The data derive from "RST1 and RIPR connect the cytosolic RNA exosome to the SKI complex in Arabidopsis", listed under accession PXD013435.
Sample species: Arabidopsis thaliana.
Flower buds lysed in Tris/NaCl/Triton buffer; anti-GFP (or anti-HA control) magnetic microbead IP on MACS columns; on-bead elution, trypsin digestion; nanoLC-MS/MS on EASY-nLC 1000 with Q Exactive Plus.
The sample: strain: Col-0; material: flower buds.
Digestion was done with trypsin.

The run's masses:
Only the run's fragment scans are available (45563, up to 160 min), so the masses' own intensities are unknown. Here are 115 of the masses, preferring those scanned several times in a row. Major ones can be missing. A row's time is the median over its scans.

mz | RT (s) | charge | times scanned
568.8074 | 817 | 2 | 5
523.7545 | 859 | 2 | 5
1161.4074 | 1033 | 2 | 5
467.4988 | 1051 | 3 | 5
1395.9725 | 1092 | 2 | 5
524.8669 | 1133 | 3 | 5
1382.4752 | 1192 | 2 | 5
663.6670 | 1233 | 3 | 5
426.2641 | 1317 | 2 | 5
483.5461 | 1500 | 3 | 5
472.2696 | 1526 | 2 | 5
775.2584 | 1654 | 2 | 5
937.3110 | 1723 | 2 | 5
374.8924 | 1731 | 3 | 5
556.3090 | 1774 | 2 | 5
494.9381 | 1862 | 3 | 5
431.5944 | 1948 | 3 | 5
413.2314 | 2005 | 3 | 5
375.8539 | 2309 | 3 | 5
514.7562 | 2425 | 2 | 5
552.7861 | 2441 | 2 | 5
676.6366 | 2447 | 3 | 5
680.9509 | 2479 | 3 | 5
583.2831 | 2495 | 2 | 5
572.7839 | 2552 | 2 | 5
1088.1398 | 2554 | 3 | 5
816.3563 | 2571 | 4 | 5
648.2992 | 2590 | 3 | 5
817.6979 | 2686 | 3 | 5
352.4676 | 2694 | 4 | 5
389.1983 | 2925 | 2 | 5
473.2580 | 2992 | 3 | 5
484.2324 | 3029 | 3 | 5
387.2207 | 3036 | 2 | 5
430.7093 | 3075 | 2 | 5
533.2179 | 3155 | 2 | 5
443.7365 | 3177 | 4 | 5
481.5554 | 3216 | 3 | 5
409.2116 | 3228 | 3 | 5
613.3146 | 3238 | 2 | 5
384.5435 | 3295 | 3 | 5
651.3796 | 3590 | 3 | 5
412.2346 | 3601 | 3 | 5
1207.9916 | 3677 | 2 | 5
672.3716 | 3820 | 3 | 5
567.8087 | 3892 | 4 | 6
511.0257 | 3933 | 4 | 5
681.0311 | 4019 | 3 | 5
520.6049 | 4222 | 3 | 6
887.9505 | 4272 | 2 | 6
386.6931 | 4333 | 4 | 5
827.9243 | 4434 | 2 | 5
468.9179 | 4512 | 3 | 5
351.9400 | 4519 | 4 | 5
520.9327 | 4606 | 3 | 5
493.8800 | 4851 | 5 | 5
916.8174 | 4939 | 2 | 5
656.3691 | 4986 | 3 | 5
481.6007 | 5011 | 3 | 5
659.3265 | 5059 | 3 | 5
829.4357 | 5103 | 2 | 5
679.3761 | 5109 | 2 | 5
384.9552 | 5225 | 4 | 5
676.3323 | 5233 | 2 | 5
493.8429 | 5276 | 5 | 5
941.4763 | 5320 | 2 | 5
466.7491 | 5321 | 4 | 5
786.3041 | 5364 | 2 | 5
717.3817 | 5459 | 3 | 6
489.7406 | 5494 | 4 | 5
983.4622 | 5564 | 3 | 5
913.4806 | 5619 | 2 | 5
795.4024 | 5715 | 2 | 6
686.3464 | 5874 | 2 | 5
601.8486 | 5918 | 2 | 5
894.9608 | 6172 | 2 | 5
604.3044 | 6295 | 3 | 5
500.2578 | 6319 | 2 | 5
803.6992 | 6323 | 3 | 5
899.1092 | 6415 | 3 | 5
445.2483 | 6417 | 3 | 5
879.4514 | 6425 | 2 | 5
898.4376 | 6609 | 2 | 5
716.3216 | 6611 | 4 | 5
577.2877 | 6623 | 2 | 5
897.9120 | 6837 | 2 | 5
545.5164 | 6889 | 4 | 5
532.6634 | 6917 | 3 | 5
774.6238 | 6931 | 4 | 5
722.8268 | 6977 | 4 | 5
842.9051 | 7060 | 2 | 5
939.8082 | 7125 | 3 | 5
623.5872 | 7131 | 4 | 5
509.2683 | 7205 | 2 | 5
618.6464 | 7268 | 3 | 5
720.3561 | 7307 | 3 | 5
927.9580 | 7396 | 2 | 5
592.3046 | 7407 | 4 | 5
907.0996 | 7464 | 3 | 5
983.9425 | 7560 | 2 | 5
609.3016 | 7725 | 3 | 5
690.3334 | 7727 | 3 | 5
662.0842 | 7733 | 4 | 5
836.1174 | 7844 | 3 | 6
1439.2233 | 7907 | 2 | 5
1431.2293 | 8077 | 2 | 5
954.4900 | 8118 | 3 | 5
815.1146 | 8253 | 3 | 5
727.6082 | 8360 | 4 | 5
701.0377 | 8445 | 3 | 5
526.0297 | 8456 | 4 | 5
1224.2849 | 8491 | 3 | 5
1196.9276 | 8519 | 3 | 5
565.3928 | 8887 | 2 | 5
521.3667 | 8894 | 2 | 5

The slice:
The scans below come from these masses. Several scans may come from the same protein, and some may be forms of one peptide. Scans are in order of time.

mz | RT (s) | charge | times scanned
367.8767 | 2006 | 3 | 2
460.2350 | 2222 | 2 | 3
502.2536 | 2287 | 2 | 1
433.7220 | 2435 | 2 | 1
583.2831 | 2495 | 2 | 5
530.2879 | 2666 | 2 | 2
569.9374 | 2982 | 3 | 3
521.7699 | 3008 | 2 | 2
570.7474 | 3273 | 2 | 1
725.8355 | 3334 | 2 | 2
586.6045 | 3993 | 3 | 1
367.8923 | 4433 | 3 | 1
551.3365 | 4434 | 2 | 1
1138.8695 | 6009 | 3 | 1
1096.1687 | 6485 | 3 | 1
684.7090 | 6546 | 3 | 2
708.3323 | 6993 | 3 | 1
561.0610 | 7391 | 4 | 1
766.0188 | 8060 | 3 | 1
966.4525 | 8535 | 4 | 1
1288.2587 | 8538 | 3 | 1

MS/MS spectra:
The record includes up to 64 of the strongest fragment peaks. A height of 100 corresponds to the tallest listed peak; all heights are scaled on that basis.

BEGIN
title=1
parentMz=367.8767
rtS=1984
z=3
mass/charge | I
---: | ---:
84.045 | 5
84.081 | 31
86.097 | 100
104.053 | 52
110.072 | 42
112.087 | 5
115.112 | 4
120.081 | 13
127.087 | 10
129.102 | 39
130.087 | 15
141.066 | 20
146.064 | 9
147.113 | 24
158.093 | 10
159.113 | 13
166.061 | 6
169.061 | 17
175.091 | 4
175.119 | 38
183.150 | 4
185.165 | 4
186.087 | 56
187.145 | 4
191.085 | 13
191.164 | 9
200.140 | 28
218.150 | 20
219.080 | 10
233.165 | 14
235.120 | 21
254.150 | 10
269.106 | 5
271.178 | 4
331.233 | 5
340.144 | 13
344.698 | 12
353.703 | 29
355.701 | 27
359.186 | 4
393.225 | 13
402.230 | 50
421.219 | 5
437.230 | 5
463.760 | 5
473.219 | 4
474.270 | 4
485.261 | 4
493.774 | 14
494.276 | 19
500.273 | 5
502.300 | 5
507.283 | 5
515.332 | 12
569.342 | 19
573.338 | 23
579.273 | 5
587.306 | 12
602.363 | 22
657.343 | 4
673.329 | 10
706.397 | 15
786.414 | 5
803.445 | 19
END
Assignments: y1+ = 147.113; y2+ = 218.150; y3+ = 331.233; y5+ = 569.342; y6+ = 706.397; y6++ = 353.703; y7+ = 803.445; y7++ = 402.230; b2+ = 186.087; y1-H2O+ = 129.102; y1-NH3+ = 130.087; y2-H2O+ = 200.140; y6-H2O++ = 344.698; y7-H2O++ = 393.225; y9-NH3++ = 507.283; b2-NH3+ = 169.061; a2+ = 158.093; a3+ = 271.178; int PH = 235.120; int PHTHLA = 657.343; immonium K-NH3 = 84.081; immonium L/I = 86.097; immonium H = 110.072
Possible identities:
* ANIPHTHLAK - 99%
Protein: Probable methyltransferase PMT8 (At1g04430, Q940J9)

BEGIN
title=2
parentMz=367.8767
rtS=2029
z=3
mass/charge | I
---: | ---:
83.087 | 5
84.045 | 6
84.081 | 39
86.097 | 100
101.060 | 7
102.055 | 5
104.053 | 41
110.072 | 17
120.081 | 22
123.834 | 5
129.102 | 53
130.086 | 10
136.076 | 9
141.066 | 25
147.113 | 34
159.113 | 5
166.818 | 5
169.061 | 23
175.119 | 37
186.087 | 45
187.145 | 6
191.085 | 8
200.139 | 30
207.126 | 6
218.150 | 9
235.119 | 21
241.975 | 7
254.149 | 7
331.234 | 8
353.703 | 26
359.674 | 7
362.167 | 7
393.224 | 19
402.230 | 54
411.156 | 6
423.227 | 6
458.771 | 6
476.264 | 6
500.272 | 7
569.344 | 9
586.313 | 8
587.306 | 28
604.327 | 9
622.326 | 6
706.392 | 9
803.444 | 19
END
Same precursor as scan 1. Shared peaks include scan 1's b2+, y1+, y2+, y3+, y5+, y6++ and y7++.
Assignments: y1+ = 147.113; y2+ = 218.150; y3+ = 331.234; y5+ = 569.344; y6++ = 353.703; y7++ = 402.230; y8++ = 458.771; b2+ = 186.087; y1-H2O+ = 129.102; y1-NH3+ = 130.086; y2-H2O+ = 200.139; y7-H2O++ = 393.224; b2-NH3+ = 169.061; int PH-CO = 207.126; int PH = 235.119; int PHTHL = 586.313; immonium K-NH3 = 84.081; immonium L/I = 86.097; immonium H = 110.072
Possible identities:
* ANIPHTHLAK - 99%
Protein: Probable methyltransferase PMT8 (At1g04430, Q940J9)

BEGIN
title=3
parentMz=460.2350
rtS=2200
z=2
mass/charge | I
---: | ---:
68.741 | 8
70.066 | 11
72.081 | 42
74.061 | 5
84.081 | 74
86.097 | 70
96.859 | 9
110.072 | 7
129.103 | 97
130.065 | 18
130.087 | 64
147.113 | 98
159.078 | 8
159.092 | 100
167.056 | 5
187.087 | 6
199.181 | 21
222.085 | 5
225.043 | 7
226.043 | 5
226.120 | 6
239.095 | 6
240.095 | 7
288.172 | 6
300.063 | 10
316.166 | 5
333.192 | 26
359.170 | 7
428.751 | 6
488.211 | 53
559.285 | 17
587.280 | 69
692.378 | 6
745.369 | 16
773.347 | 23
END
Assignments: y1+ = 147.113; y2+ = 333.192; b3+ = 359.170; b4+ = 488.211; b5+ = 587.280; b6+ = 773.347; y1-H2O+ = 129.103; y1-NH3+ = 130.087; y2-NH3+ = 316.166; a5+ = 559.285; a6+ = 745.369; immonium V = 72.081; immonium K-NH3 = 84.081; immonium W = 159.092
Possible identities:
* SRDEVWK - 70%
* another sequence or form - 30%
Protein: Probable methyltransferase PMT8 (At1g04430, Q940J9) (or a close relative), if the peptide is right

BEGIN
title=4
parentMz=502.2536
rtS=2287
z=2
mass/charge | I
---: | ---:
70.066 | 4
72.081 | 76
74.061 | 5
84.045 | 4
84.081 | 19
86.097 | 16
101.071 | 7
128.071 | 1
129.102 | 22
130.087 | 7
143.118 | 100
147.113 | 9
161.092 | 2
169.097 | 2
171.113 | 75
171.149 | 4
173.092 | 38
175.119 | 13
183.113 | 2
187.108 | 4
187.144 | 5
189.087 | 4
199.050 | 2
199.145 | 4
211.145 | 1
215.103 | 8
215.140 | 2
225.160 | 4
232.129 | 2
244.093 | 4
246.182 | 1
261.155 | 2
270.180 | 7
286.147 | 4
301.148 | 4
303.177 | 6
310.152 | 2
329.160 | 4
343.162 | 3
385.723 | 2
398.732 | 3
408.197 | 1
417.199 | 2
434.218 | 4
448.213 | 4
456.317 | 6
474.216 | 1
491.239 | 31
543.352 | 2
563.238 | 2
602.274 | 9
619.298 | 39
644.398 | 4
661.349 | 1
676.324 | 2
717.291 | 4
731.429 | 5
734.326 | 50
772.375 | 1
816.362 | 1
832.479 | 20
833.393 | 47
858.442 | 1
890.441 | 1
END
Assignments: y1+ = 175.119; y2+ = 303.177; y3+ = 434.218; y4+ = 491.239; y5+ = 619.298; y5++ = 310.152; y6+ = 734.326; y7+ = 833.393; y7++ = 417.199; b2+ = 171.113; b3+ = 270.180; y2-NH3+ = 286.147; y4-NH3+ = 474.216; y5-NH3+ = 602.274; y6-NH3+ = 717.291; y7-NH3+ = 816.362; y7-H2O++ = 408.197; a2+ = 143.118; int VV-CO = 171.149; int VD-CO = 187.108; int VV = 199.145; int VD = 215.103; int DQ = 244.093; int VDQ = 343.162; immonium V = 72.081; immonium Q-NH3 = 84.045; immonium Q = 101.071
Possible identities:
* AVVDQGMQR - 99%
Protein: Small ribosomal subunit protein uS11c (rps11, P56802)

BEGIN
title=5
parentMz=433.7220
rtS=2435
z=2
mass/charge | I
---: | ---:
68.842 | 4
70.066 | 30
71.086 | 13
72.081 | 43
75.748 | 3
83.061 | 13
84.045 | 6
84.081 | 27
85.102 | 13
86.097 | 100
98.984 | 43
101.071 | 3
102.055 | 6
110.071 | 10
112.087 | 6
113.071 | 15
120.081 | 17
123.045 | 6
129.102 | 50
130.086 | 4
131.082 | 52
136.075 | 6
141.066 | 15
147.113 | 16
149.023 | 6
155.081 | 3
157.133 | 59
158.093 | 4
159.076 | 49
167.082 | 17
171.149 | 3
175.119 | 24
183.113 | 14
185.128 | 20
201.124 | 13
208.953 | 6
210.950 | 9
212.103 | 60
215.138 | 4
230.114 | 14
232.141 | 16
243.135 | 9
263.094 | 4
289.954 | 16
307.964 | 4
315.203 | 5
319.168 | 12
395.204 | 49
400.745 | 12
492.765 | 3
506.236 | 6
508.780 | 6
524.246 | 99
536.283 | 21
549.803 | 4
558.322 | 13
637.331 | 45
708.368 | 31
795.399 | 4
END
Assignments: y1+ = 175.119; y2+ = 232.141; y3+ = 395.204; y4+ = 524.246; y5+ = 637.331; y5++ = 319.168; y6+ = 708.368; y7+ = 795.399; b2+ = 159.076; b3+ = 230.114; y1-NH3+ = 158.093; y4-H2O+ = 506.236; b2-H2O+ = 141.066; b3-H2O+ = 212.103; a2+ = 131.082; int AL-CO = 157.133; int AL = 185.128; int LE-CO = 215.138; int LE = 243.135; immonium E-H2O = 84.045; immonium L/I = 86.097; immonium E = 102.055; immonium R-NH3 = 112.087; immonium Y = 136.075
Possible identities:
* ASALEYGR - 75%
* ASAIEYGR - 25%
I/L variants: identical fragment masses.
Protein: Probable methyltransferase PMT8 (At1g04430, Q940J9) (or a close relative)

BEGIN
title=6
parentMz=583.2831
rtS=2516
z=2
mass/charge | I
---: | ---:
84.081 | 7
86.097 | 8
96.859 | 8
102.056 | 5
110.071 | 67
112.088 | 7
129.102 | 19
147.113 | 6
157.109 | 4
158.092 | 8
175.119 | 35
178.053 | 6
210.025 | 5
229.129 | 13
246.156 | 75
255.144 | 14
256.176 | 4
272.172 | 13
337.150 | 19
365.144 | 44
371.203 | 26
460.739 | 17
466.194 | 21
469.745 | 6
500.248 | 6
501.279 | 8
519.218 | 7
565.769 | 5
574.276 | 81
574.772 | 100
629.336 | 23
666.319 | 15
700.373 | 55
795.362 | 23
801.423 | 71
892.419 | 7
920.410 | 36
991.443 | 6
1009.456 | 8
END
Assignments: y1+ = 175.119; y2+ = 246.156; y6+ = 666.319; y7+ = 795.362; y9+ = 1009.456; b2+ = 256.176; b3+ = 371.203; b4+ = 500.248; b8+ = 920.410; b9+ = 991.443; y1-H2O+ = 157.109; y1-NH3+ = 158.092; y2-NH3+ = 229.129; a8+ = 892.419; precursor-H2O++ = 574.276; precursor-NH3++ = 574.772; immonium E = 102.056; immonium R-NH3 = 112.088
Possible identities:
* RVDEGFSEAR - 99%
Protein: FG-GAP repeat-containing protein (NERD1, F4J381)

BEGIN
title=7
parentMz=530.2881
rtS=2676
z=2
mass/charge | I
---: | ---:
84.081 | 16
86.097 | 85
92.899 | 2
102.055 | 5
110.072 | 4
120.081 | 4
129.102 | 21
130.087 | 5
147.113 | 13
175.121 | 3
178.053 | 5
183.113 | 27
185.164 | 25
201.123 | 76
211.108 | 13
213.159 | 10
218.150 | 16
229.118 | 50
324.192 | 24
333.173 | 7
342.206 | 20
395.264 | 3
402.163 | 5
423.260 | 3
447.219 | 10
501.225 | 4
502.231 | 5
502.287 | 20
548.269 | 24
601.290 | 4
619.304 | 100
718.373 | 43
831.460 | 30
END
Assignments: y1+ = 147.113; y2+ = 218.150; y3+ = 333.173; y4+ = 447.219; y5+ = 548.269; y6+ = 619.304; y7+ = 718.373; y8+ = 831.460; b2+ = 229.118; b3+ = 342.206; y1-H2O+ = 129.102; y1-NH3+ = 130.087; y6-H2O+ = 601.290; b2-H2O+ = 211.108; b3-H2O+ = 324.192; b4-H2O+ = 423.260; a1+ = 102.055; a2+ = 201.123; int VL-CO = 185.164; int VL = 213.159; int ATND = 402.163; immonium K-NH3 = 84.081; immonium L/I = 86.097
Possible identities:
* EVLVATNDAK - 99%
Protein: FG-GAP repeat-containing protein (NERD1, F4J381)

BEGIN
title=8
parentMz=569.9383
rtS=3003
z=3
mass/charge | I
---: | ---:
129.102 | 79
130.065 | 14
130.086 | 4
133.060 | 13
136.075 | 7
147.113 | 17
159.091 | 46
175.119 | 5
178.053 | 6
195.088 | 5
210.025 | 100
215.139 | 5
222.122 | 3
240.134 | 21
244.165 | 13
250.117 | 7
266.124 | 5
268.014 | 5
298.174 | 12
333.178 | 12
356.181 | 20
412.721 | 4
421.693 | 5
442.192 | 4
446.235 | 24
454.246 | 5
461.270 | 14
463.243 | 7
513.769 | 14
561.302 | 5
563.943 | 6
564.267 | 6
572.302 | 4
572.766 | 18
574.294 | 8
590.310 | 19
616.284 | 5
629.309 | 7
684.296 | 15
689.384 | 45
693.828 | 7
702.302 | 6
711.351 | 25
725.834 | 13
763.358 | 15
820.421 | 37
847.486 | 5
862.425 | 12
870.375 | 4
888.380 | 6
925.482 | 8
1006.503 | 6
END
Assignments: y1+ = 147.113; y3+ = 333.178; y4+ = 461.270; y5+ = 590.310; y6+ = 689.384; y7+ = 820.421; y8+ = 1006.503; y12++ = 725.834; b6+ = 702.302; b7+ = 888.380; y1-H2O+ = 129.102; y1-NH3+ = 130.086; y5-H2O+ = 572.302; y10-NH3++ = 616.284; b2-H2O+ = 240.134; b4-H2O+ = 442.192; b6-H2O+ = 684.296; b7-H2O+ = 870.375; precursor-H2O+++ = 563.943; precursor-NH3+++ = 564.267; immonium W = 159.091
Possible identities:
* EKSDQNWMVEKGEK - 99%
Protein: Probable methyltransferase PMT8 (At1g04430, Q940J9)

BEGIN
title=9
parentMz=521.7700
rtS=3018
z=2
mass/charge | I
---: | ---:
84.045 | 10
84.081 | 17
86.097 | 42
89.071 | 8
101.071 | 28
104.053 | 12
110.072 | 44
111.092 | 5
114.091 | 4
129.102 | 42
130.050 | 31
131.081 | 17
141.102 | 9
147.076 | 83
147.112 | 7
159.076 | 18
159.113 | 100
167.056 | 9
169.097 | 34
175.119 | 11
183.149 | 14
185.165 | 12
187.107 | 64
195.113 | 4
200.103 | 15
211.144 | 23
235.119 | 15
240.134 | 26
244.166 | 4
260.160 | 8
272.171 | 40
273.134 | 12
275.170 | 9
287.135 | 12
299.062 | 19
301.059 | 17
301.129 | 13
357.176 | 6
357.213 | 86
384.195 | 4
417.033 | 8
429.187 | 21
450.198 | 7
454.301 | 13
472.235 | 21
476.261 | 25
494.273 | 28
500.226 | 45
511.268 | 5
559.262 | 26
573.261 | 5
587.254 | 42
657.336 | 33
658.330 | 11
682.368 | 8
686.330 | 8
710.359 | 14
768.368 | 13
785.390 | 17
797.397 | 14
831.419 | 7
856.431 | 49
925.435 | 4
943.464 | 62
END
Assignments: y1+ = 147.076; y2+ = 260.160; y3+ = 357.213; y4+ = 494.273; y5+ = 657.336; y6+ = 785.390; y7+ = 856.431; y8+ = 943.464; y8++ = 472.235; b2+ = 187.107; b6+ = 686.330; y1-NH3+ = 130.050; y4-H2O+ = 476.261; y6-NH3+ = 768.368; b2-H2O+ = 169.097; b3-H2O+ = 240.134; a2+ = 159.113; a6+ = 658.330; int SA-CO = 131.081; int SA = 159.076; int PI-CO = 183.149; int AQ = 200.103; int PI = 211.144; int HP = 235.119; int YH-CO = 273.134; int SAQ = 287.135; int YH = 301.129; int QYH = 429.187; int SAQY = 450.198; int AQYH = 500.226; int YHPI = 511.268; immonium Q-NH3 = 84.045; immonium L/I = 86.097; immonium Q = 101.071; immonium H = 110.072
Possible identities:
* VSAQYHPIQ - 99%
Protein: Tobamovirus multiplication protein 1 (TOM1, Q9FEG2)

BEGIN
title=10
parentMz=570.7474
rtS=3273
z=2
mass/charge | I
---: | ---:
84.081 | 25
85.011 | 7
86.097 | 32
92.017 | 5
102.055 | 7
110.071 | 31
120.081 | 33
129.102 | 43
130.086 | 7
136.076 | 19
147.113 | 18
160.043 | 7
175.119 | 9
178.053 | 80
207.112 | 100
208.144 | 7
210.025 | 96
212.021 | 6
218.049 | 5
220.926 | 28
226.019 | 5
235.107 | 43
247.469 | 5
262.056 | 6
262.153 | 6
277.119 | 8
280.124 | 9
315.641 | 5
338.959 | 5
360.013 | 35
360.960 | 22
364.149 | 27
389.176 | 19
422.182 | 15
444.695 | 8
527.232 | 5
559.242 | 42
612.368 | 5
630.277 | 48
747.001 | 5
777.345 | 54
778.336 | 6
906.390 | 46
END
Assignments: y1+ = 175.119; y2+ = 262.153; y3+ = 422.182; y4+ = 559.242; y4++ = 280.124; y5+ = 630.277; y5++ = 315.641; y6+ = 777.345; y6++ = 389.176; y7+ = 906.390; y8++ = 527.232; b2+ = 235.107; b3+ = 364.149; y7-H2O++ = 444.695; a2+ = 207.112; int FE = 277.119; immonium E = 102.055; immonium H = 110.071; immonium F = 120.081
Possible identities:
* SFEFAHC(+57.02)SR - 99%
Protein: Probable methyltransferase PMT8 (At1g04430, Q940J9)

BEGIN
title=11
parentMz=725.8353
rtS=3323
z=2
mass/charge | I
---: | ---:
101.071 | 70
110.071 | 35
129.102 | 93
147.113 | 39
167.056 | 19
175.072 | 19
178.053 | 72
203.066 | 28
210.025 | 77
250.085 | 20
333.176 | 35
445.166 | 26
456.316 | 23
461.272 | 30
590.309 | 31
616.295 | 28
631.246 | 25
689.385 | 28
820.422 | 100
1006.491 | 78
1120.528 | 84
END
Compared with scan 8, the neutral mass is about 257.14 Da lighter. The peaks in common include scan 8's y1+, y3+, y4+, y5+, y6+, y7+ and y8+. Moved by the same mass: that scan's b6+ to 445.166 (b4+ here), b7+ to 631.246 (b5+ here).
Assignments: y1+ = 147.113; y3+ = 333.176; y4+ = 461.272; y5+ = 590.309; y6+ = 689.385; y7+ = 820.422; y8+ = 1006.491; y9+ = 1120.528; b2+ = 203.066; b4+ = 445.166; b5+ = 631.246; y1-H2O+ = 129.102; y10-NH3++ = 616.295; a2+ = 175.072; immonium Q = 101.071
Possible identities:
* SDQNWMVEKGEK - 99%
Protein: Probable methyltransferase PMT8 (At1g04430, Q940J9)

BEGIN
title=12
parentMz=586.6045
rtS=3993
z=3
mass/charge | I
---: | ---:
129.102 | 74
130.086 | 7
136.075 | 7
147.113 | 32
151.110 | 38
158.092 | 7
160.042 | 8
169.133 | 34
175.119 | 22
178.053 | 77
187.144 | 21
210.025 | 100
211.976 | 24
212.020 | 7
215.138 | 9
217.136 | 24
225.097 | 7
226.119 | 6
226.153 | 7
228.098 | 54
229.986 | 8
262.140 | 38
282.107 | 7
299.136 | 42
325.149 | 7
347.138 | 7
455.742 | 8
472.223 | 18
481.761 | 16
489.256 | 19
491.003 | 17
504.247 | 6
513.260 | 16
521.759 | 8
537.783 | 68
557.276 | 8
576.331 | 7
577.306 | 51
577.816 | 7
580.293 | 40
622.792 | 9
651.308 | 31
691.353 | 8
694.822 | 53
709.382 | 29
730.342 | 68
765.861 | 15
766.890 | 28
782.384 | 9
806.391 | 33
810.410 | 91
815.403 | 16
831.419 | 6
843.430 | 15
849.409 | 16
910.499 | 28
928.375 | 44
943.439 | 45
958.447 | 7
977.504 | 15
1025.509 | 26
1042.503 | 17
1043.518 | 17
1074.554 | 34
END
Assignments: y1+ = 175.119; y4+ = 576.331; y5+ = 691.353; y6+ = 806.391; y7+ = 943.439; y7++ = 472.223; y8+ = 1042.503; y8++ = 521.759; y9++ = 557.276; y10++ = 622.792; y11++ = 651.308; y12++ = 694.822; y13++ = 730.342; y14++ = 765.861; b2+ = 228.098; b3+ = 299.136; y1-NH3+ = 158.092; b3-NH3+ = 282.107; int ASGM = 347.138
Possible identities:
* (+42.01)-ANAASGMAVHDDC(+57.02)KLR - 99%
Protein: Actin-depolymerizing factor 1 (ADF1, Q39250) (or a close relative)

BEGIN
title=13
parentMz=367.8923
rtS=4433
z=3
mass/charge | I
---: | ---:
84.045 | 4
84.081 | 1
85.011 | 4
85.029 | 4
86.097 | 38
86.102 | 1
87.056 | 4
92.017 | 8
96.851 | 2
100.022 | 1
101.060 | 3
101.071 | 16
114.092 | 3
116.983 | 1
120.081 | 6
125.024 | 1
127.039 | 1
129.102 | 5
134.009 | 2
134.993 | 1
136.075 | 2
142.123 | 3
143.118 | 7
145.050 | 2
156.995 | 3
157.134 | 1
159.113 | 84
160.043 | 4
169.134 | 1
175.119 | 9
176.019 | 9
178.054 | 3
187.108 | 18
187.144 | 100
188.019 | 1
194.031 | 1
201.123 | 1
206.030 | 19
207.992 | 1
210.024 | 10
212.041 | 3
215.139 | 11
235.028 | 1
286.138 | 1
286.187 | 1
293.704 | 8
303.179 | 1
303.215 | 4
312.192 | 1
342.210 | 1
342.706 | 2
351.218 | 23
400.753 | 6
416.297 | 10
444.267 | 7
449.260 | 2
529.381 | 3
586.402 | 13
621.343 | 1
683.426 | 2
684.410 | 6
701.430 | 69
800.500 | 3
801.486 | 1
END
Assignments: y1+ = 175.119; y2+ = 303.215; y3+ = 416.297; y4+ = 529.381; y5+ = 586.402; y5++ = 293.704; y6+ = 701.430; y6++ = 351.218; y7+ = 800.500; y7++ = 400.753; y8++ = 444.267; b2+ = 215.139; y2-NH3+ = 286.187; y6-NH3+ = 684.410; y6-NH3++ = 342.706; a2+ = 187.144; int SV-CO = 159.113; int SV = 187.108; int LS = 201.123; int N(+0.98)GI = 286.138; immonium K-NH3 = 84.081; immonium L/I = 86.097
Possible identities:
* TLSVN(+0.98)GILKR - 99%
Protein: Outer envelope pore protein 37, chloroplastic (OEP37, O80565)

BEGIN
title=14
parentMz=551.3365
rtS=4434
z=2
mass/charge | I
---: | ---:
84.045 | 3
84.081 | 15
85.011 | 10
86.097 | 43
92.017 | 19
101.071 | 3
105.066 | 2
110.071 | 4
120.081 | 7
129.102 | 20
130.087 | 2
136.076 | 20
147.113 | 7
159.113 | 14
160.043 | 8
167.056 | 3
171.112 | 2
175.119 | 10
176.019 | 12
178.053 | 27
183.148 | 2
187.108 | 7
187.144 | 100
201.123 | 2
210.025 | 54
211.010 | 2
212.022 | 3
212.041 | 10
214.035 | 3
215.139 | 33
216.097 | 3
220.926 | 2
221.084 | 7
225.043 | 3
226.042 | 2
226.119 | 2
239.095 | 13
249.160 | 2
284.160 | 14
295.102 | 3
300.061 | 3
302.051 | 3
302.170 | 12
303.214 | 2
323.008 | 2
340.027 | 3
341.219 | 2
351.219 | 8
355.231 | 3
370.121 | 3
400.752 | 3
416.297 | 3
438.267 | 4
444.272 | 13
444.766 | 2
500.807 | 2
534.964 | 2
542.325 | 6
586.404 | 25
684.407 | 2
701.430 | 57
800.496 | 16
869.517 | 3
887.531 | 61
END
Same neutral mass as scan 13, in a different charge state and at about the same time. Recurring here: that scan's y2+, y3+, y5+, y6+, y6++, y7+, y7++ and y8++.
Assignments: y1+ = 175.119; y2+ = 303.214; y3+ = 416.297; y5+ = 586.404; y6+ = 701.430; y6++ = 351.219; y7+ = 800.496; y7++ = 400.752; y8+ = 887.531; y8++ = 444.272; y9++ = 500.807; b2+ = 215.139; b3+ = 302.170; y6-NH3+ = 684.407; y8-H2O+ = 869.517; b3-H2O+ = 284.160; a2+ = 187.144; precursor-H2O++ = 542.325; int SV-CO = 159.113; int GI = 171.112; int SV = 187.108; int LS = 201.123; immonium K-NH3 = 84.081; immonium L/I = 86.097
Possible identities:
* TLSVN(+0.98)GILKR - 99%
Protein: Outer envelope pore protein 37, chloroplastic (OEP37, O80565)

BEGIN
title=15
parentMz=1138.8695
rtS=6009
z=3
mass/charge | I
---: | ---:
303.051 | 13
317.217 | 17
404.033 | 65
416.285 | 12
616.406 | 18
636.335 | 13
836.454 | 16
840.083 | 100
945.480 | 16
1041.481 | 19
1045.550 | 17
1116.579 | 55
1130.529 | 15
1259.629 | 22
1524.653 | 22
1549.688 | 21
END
Assignments: y3+ = 317.217; y4+ = 416.285; y6+ = 616.406; y10+ = 1045.550; y11+ = 1116.579; y18++ = 945.480; b6+ = 636.335; b8+ = 836.454; b15+ = 1524.653; y30-NH3++ = 1549.688
Possible identities:
* KLGSSYLSGDDDNGDTKQDDSVANAEDSLVVAK isolated at M+1 - 80%
* KLGSSYLSGDDDN(+0.98)GDTKQDDSVANAEDSLVVAK - 10%
Deamidation and a 13C precursor both add about 1 Da.
Protein: Probable methyltransferase PMT8 (At1g04430, Q940J9)

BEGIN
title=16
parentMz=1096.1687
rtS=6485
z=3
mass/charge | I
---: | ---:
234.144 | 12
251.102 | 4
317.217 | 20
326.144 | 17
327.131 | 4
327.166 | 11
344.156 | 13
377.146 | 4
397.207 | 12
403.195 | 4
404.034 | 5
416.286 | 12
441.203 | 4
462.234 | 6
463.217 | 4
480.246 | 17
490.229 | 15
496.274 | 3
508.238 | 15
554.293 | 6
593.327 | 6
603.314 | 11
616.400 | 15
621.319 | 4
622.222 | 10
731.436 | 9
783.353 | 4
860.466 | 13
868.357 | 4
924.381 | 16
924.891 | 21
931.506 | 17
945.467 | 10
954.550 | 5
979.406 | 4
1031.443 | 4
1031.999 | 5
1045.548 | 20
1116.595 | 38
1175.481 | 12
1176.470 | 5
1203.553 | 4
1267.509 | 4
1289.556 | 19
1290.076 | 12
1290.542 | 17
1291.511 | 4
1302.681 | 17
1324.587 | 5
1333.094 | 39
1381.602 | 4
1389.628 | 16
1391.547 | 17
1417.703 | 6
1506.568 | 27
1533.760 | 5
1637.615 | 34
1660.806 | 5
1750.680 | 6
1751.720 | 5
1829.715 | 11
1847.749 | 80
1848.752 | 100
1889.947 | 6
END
Assignments: y3+ = 317.217; y4+ = 416.286; y6+ = 616.400; y7+ = 731.436; y8+ = 860.466; y9+ = 931.506; y10+ = 1045.548; y11+ = 1116.595; y13+ = 1302.681; y14+ = 1417.703; y16+ = 1660.806; y18+ = 1889.947; y18++ = 945.467; y23++ = 1203.553; y25++ = 1289.556; y26++ = 1333.094; y27++ = 1389.628; b5+ = 508.238; b6+ = 621.319; y26-NH3++ = 1324.587; b4-H2O+ = 327.166; b5-H2O+ = 490.229; b6-H2O+ = 603.314; b17-H2O++ = 868.357; a5+ = 480.246; a6+ = 593.327
Possible identities:
* LGSSYLSGDDDNGDTKQDDSVANAEDSLVVAK isolated at M+1 - 99%
Protein: Probable methyltransferase PMT8 (At1g04430, Q940J9)

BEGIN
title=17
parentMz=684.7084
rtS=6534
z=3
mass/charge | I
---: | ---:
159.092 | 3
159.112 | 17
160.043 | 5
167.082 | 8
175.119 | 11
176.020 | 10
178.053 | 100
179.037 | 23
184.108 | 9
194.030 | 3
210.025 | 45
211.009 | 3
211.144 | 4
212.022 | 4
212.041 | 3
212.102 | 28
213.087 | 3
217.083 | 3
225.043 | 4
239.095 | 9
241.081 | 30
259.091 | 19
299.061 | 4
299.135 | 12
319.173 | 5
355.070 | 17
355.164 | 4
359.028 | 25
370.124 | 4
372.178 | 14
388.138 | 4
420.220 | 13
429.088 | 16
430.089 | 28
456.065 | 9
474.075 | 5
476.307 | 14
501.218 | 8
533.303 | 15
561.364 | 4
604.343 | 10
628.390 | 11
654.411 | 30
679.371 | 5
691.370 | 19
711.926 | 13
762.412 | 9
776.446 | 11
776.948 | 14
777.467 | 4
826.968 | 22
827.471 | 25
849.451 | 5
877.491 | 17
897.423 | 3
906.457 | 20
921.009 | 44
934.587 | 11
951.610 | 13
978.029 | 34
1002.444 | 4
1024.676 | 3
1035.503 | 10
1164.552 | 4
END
Assignments: y1+ = 175.119; y5+ = 628.390; y8+ = 951.610; y8++ = 476.307; y10++ = 561.364; y12++ = 654.411; y13++ = 711.926; y14++ = 776.446; y15++ = 826.968; y16++ = 877.491; y17++ = 921.009; y18++ = 978.029; b2+ = 212.102; b3+ = 299.135; b10+ = 1002.444; y8-NH3+ = 934.587; a2+ = 184.108; y14++ M+1 = 776.948; y15++ M+1 = 827.471
Possible identities:
* PNSTTEDSVAVPLLPSLRR - 99%
Protein: Putative chloride channel-like protein CLC-g (CLC-G, P60300)

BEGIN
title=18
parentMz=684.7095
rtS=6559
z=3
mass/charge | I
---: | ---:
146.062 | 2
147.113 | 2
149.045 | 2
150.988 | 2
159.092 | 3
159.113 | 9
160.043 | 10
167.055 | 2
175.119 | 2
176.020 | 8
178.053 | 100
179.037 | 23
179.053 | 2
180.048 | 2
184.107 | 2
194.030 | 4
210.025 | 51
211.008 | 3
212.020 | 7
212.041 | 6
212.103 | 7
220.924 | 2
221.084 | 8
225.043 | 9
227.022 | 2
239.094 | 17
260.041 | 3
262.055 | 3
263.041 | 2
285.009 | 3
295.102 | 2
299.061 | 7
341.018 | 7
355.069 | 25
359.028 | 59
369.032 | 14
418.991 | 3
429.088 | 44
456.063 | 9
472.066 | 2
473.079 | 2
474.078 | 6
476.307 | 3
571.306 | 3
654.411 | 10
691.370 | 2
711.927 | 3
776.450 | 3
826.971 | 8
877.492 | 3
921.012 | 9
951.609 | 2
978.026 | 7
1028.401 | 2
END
The same precursor as scan 17 and at about the same time. Shared peaks include scan 17's y8++, y12++, y13++, y14++, y15++, y16++, y17++ and y18++.
Assignments: y1+ = 175.119; y8+ = 951.609; y8++ = 476.307; y12++ = 654.411; y13++ = 711.927; y14++ = 776.450; y15++ = 826.971; y16++ = 877.492; y17++ = 921.012; y18++ = 978.026; b2+ = 212.103; a2+ = 184.107
Possible identities:
* PNSTTEDSVAVPLLPSLRR - 90%
Protein: Putative chloride channel-like protein CLC-g (CLC-G, P60300)

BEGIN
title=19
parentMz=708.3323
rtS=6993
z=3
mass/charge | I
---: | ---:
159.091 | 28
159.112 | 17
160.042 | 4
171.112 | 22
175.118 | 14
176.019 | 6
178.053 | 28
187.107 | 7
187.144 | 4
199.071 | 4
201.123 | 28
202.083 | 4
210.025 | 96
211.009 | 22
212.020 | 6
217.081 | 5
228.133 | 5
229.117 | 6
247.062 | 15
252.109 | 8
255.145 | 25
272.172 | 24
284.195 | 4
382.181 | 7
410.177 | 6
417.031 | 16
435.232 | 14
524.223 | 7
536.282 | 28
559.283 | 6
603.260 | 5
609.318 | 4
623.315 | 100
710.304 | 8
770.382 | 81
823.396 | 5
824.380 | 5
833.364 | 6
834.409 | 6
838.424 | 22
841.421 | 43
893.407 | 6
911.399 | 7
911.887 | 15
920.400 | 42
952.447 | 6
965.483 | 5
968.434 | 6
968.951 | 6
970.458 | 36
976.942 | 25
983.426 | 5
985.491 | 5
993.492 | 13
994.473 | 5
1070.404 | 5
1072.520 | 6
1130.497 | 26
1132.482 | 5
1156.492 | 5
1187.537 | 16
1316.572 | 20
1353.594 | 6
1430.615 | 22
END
Assignments: y1+ = 175.118; y2+ = 272.172; y3+ = 435.232; y4+ = 536.282; y5+ = 623.315; y6+ = 770.382; y7+ = 841.421; y8+ = 970.458; y9+ = 1130.497; y10+ = 1316.572; y11+ = 1430.615; y15++ = 920.400; y16++ = 976.942; b2+ = 171.112; b3+ = 284.195; b9+ = 993.492; b12+ = 1353.594; y2-NH3+ = 255.145; y7-NH3+ = 824.380; y8-H2O+ = 952.447; y15-H2O++ = 911.399; y15-NH3++ = 911.887; y16-NH3++ = 968.434; int NH = 252.109; int GTNH = 410.177; immonium W = 159.091
Possible identities:
* GLIGTNHNWC(+57.02)EAFSTYPR - 99%
Protein: Probable methyltransferase PMT8 (At1g04430, Q940J9)

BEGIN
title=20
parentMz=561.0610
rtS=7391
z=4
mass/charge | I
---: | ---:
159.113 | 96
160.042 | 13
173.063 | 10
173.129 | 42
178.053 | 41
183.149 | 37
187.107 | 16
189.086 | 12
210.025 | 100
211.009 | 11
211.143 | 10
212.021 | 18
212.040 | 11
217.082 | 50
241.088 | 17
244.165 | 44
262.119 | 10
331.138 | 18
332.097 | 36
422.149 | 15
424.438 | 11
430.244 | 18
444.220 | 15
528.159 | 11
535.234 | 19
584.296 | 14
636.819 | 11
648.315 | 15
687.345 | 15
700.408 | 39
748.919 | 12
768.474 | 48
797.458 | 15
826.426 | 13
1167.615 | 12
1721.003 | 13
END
Assignments: y2+ = 244.165; y3+ = 430.244; y6+ = 768.474; y12++ = 700.408; y14++ = 797.458; b2+ = 262.119; b3+ = 422.149; b4+ = 535.234; b5+ = 648.315
Possible identities:
* FNC(+57.02)LIPPPSGYKVPIKWPK - 90%
Protein: Probable methyltransferase PMT8 (At1g04430, Q940J9)

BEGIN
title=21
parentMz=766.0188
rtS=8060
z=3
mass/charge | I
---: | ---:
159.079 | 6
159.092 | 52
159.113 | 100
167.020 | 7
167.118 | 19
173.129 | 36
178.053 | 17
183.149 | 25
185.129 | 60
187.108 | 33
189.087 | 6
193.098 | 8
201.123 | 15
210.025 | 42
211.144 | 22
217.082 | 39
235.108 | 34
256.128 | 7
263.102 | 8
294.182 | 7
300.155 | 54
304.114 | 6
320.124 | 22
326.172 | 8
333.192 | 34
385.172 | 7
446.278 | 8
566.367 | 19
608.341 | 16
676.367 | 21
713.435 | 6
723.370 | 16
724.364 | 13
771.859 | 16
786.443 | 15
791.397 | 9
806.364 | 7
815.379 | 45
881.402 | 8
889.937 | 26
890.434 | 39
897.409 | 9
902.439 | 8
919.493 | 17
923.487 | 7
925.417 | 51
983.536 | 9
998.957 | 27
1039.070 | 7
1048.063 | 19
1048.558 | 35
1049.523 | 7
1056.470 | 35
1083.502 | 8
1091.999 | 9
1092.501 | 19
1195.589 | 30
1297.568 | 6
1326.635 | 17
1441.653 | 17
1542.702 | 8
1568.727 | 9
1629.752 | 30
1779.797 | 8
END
Assignments: y2+ = 333.192; y3+ = 446.278; y5+ = 676.367; y6+ = 791.397; y7+ = 919.493; y9+ = 1195.589; y10+ = 1326.635; y11+ = 1441.653; y12+ = 1542.702; y12++ = 771.859; y13+ = 1629.752; y13++ = 815.379; y15++ = 925.417; y16++ = 998.957; y17++ = 1056.470; y18++ = 1091.999; b2+ = 185.129; b3+ = 300.155; y13-H2O++ = 806.364; b2-H2O+ = 167.118; int ST = 189.087; int TD = 217.082; int DF-CO = 235.108; int DF = 263.102; int STD = 304.114; int DFG = 320.124; immonium W = 159.092; y18++ M+1 = 1092.501
Possible identities:
* LADFGYSTDMFEKDTELWK - 99%
Protein: Probable methyltransferase PMT8 (At1g04430, Q940J9)

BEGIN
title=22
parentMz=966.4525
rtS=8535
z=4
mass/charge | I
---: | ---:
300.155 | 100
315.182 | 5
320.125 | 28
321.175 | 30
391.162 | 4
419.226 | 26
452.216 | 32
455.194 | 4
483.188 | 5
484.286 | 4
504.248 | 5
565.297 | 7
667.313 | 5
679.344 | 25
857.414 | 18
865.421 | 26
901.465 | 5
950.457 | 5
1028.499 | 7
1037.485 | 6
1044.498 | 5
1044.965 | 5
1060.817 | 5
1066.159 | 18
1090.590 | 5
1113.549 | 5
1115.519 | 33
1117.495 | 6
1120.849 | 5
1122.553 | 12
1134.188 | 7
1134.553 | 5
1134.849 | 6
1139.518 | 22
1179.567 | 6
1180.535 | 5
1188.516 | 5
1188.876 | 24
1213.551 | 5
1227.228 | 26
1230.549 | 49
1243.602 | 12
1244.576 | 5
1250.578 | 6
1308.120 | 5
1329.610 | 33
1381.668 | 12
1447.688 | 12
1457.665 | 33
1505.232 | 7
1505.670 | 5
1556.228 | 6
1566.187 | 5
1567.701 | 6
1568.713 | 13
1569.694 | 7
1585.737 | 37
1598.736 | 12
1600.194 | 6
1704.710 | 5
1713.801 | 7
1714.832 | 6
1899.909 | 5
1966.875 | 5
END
Compared with scan 21, this peptide measures about 1566.75 Da heavier. Recurring here: scan 21's b3+. Shifted by that mass, divided by the ion's charge: scan 21's y2+ to 1899.909 (y15+ here), y13++ to 1598.736 (y26++ here).
Assignments: y3+ = 321.175; y4+ = 452.216; y5+ = 565.297; y6+ = 679.344; y7+ = 865.421; y8+ = 1028.499; y9+ = 1115.519; y10+ = 1230.549; y11+ = 1329.610; y12+ = 1457.665; y13+ = 1585.737; y14+ = 1713.801; y14++ = 857.414; y15+ = 1899.909; y15++ = 950.457; y19++ = 1179.567; y20++ = 1243.602; y21++ = 1308.120; y22++ = 1381.668; y26++ = 1598.736; y26+++ = 1066.159; y31+++ = 1250.578; b3+ = 300.155; b5+ = 504.248; b6+ = 667.313; b13+ = 1505.670; b19++ = 1139.518; y13-H2O+ = 1567.701; y13-NH3+ = 1568.713; y18-NH3++ = 1113.549; b15-NH3+ = 1704.710; int WK = 315.182; int DFG = 320.125; int ADFG = 391.162; int FGYS = 455.194; int DFGY = 483.188; int KQQV = 484.286
Possible identities:
* LADFGYSTDMFEKDTELWKQQVDSYWNLMSSK - 90%
Protein: Probable methyltransferase PMT8 (At1g04430, Q940J9)

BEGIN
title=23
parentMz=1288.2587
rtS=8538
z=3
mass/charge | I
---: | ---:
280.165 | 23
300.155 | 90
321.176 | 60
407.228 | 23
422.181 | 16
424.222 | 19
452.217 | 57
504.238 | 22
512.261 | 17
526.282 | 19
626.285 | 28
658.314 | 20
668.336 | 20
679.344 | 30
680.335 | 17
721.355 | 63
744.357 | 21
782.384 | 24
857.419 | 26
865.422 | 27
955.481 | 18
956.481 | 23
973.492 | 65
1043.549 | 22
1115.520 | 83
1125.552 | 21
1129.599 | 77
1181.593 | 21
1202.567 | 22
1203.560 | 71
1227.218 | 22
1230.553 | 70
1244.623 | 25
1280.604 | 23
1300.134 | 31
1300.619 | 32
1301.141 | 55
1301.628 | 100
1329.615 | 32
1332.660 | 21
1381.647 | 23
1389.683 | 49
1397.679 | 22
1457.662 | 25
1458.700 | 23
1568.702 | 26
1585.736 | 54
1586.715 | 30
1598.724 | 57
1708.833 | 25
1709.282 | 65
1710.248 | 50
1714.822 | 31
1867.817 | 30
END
The same neutral mass as scan 22, at another charge and at about the same time. Shared peaks include that scan's y9+, y10+, y11+, y12+, y13+, y14++, y22++ and y26++.
Assignments: y3+ = 321.176; y4+ = 452.217; y6+ = 679.344; y7+ = 865.422; y9+ = 1115.520; y10+ = 1230.553; y11+ = 1329.615; y12+ = 1457.662; y13+ = 1585.736; y14++ = 857.419; y22++ = 1381.647; y26++ = 1598.724; b3+ = 300.155; b5+ = 504.238; b20++ = 1203.560; y13-NH3+ = 1568.702
Possible identities:
* LADFGYSTDMFEKDTELWKQQVDSYWNLMSSK - 90%
Protein: Probable methyltransferase PMT8 (At1g04430, Q940J9)

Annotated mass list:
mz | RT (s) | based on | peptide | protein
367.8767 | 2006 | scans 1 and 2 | ANIPHTHLAK | At1g04430
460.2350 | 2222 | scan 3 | SRDEVWK (uncertain) | At1g04430 (or a close relative), if the peptide is right
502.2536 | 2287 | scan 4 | AVVDQGMQR | rps11
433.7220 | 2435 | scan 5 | ASALEYGR (I or L uncertain) | At1g04430 (or a close relative)
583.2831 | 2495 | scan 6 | RVDEGFSEAR | NERD1
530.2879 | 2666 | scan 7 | EVLVATNDAK | NERD1
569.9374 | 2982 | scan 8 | EKSDQNWMVEKGEK | At1g04430
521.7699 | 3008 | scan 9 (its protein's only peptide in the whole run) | VSAQYHPIQ | TOM1 (rests on one peptide)
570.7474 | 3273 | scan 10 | SFEFAHC(+57.02)SR | At1g04430
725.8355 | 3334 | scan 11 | SDQNWMVEKGEK | At1g04430
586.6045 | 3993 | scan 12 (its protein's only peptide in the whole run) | (+42.01)-ANAASGMAVHDDC(+57.02)KLR | ADF1 (or a close relative) (rests on one peptide)
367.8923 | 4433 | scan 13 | TLSVN(+0.98)GILKR | OEP37
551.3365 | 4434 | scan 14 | TLSVN(+0.98)GILKR | OEP37
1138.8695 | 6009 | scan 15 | KLGSSYLSGDDDNGDTKQDDSVANAEDSLVVAK isolated at M+1 (uncertain) | At1g04430
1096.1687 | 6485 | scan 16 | LGSSYLSGDDDNGDTKQDDSVANAEDSLVVAK isolated at M+1 | At1g04430
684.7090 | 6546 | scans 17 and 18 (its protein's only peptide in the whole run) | PNSTTEDSVAVPLLPSLRR | CLC-G (rests on one peptide)
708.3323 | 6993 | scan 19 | GLIGTNHNWC(+57.02)EAFSTYPR | At1g04430
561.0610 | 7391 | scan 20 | FNC(+57.02)LIPPPSGYKVPIKWPK | At1g04430
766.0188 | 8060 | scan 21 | LADFGYSTDMFEKDTELWK | At1g04430
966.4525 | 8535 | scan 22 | LADFGYSTDMFEKDTELWKQQVDSYWNLMSSK | At1g04430
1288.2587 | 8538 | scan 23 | LADFGYSTDMFEKDTELWKQQVDSYWNLMSSK | At1g04430

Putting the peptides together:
- Scans 1, 2, 5, 8, 10, 11, 15, 16, 19, 20, 21, 22 and 23: 11 peptides of Probable methyltransferase PMT8 (At1g04430, Q940J9). These scans cover residues 39-46, 50-82, 129-147, 155-178, 279-287, 423-454 and 503-520 of its 623 residues. 1 of the peptides could also come from a close relative. Scan 3 may belong here too.
- Scans 6 and 7: 2 peptides of FG-GAP repeat-containing protein (NERD1, F4J381). These scans cover residues 63-72 and 82-91 of its 698 residues.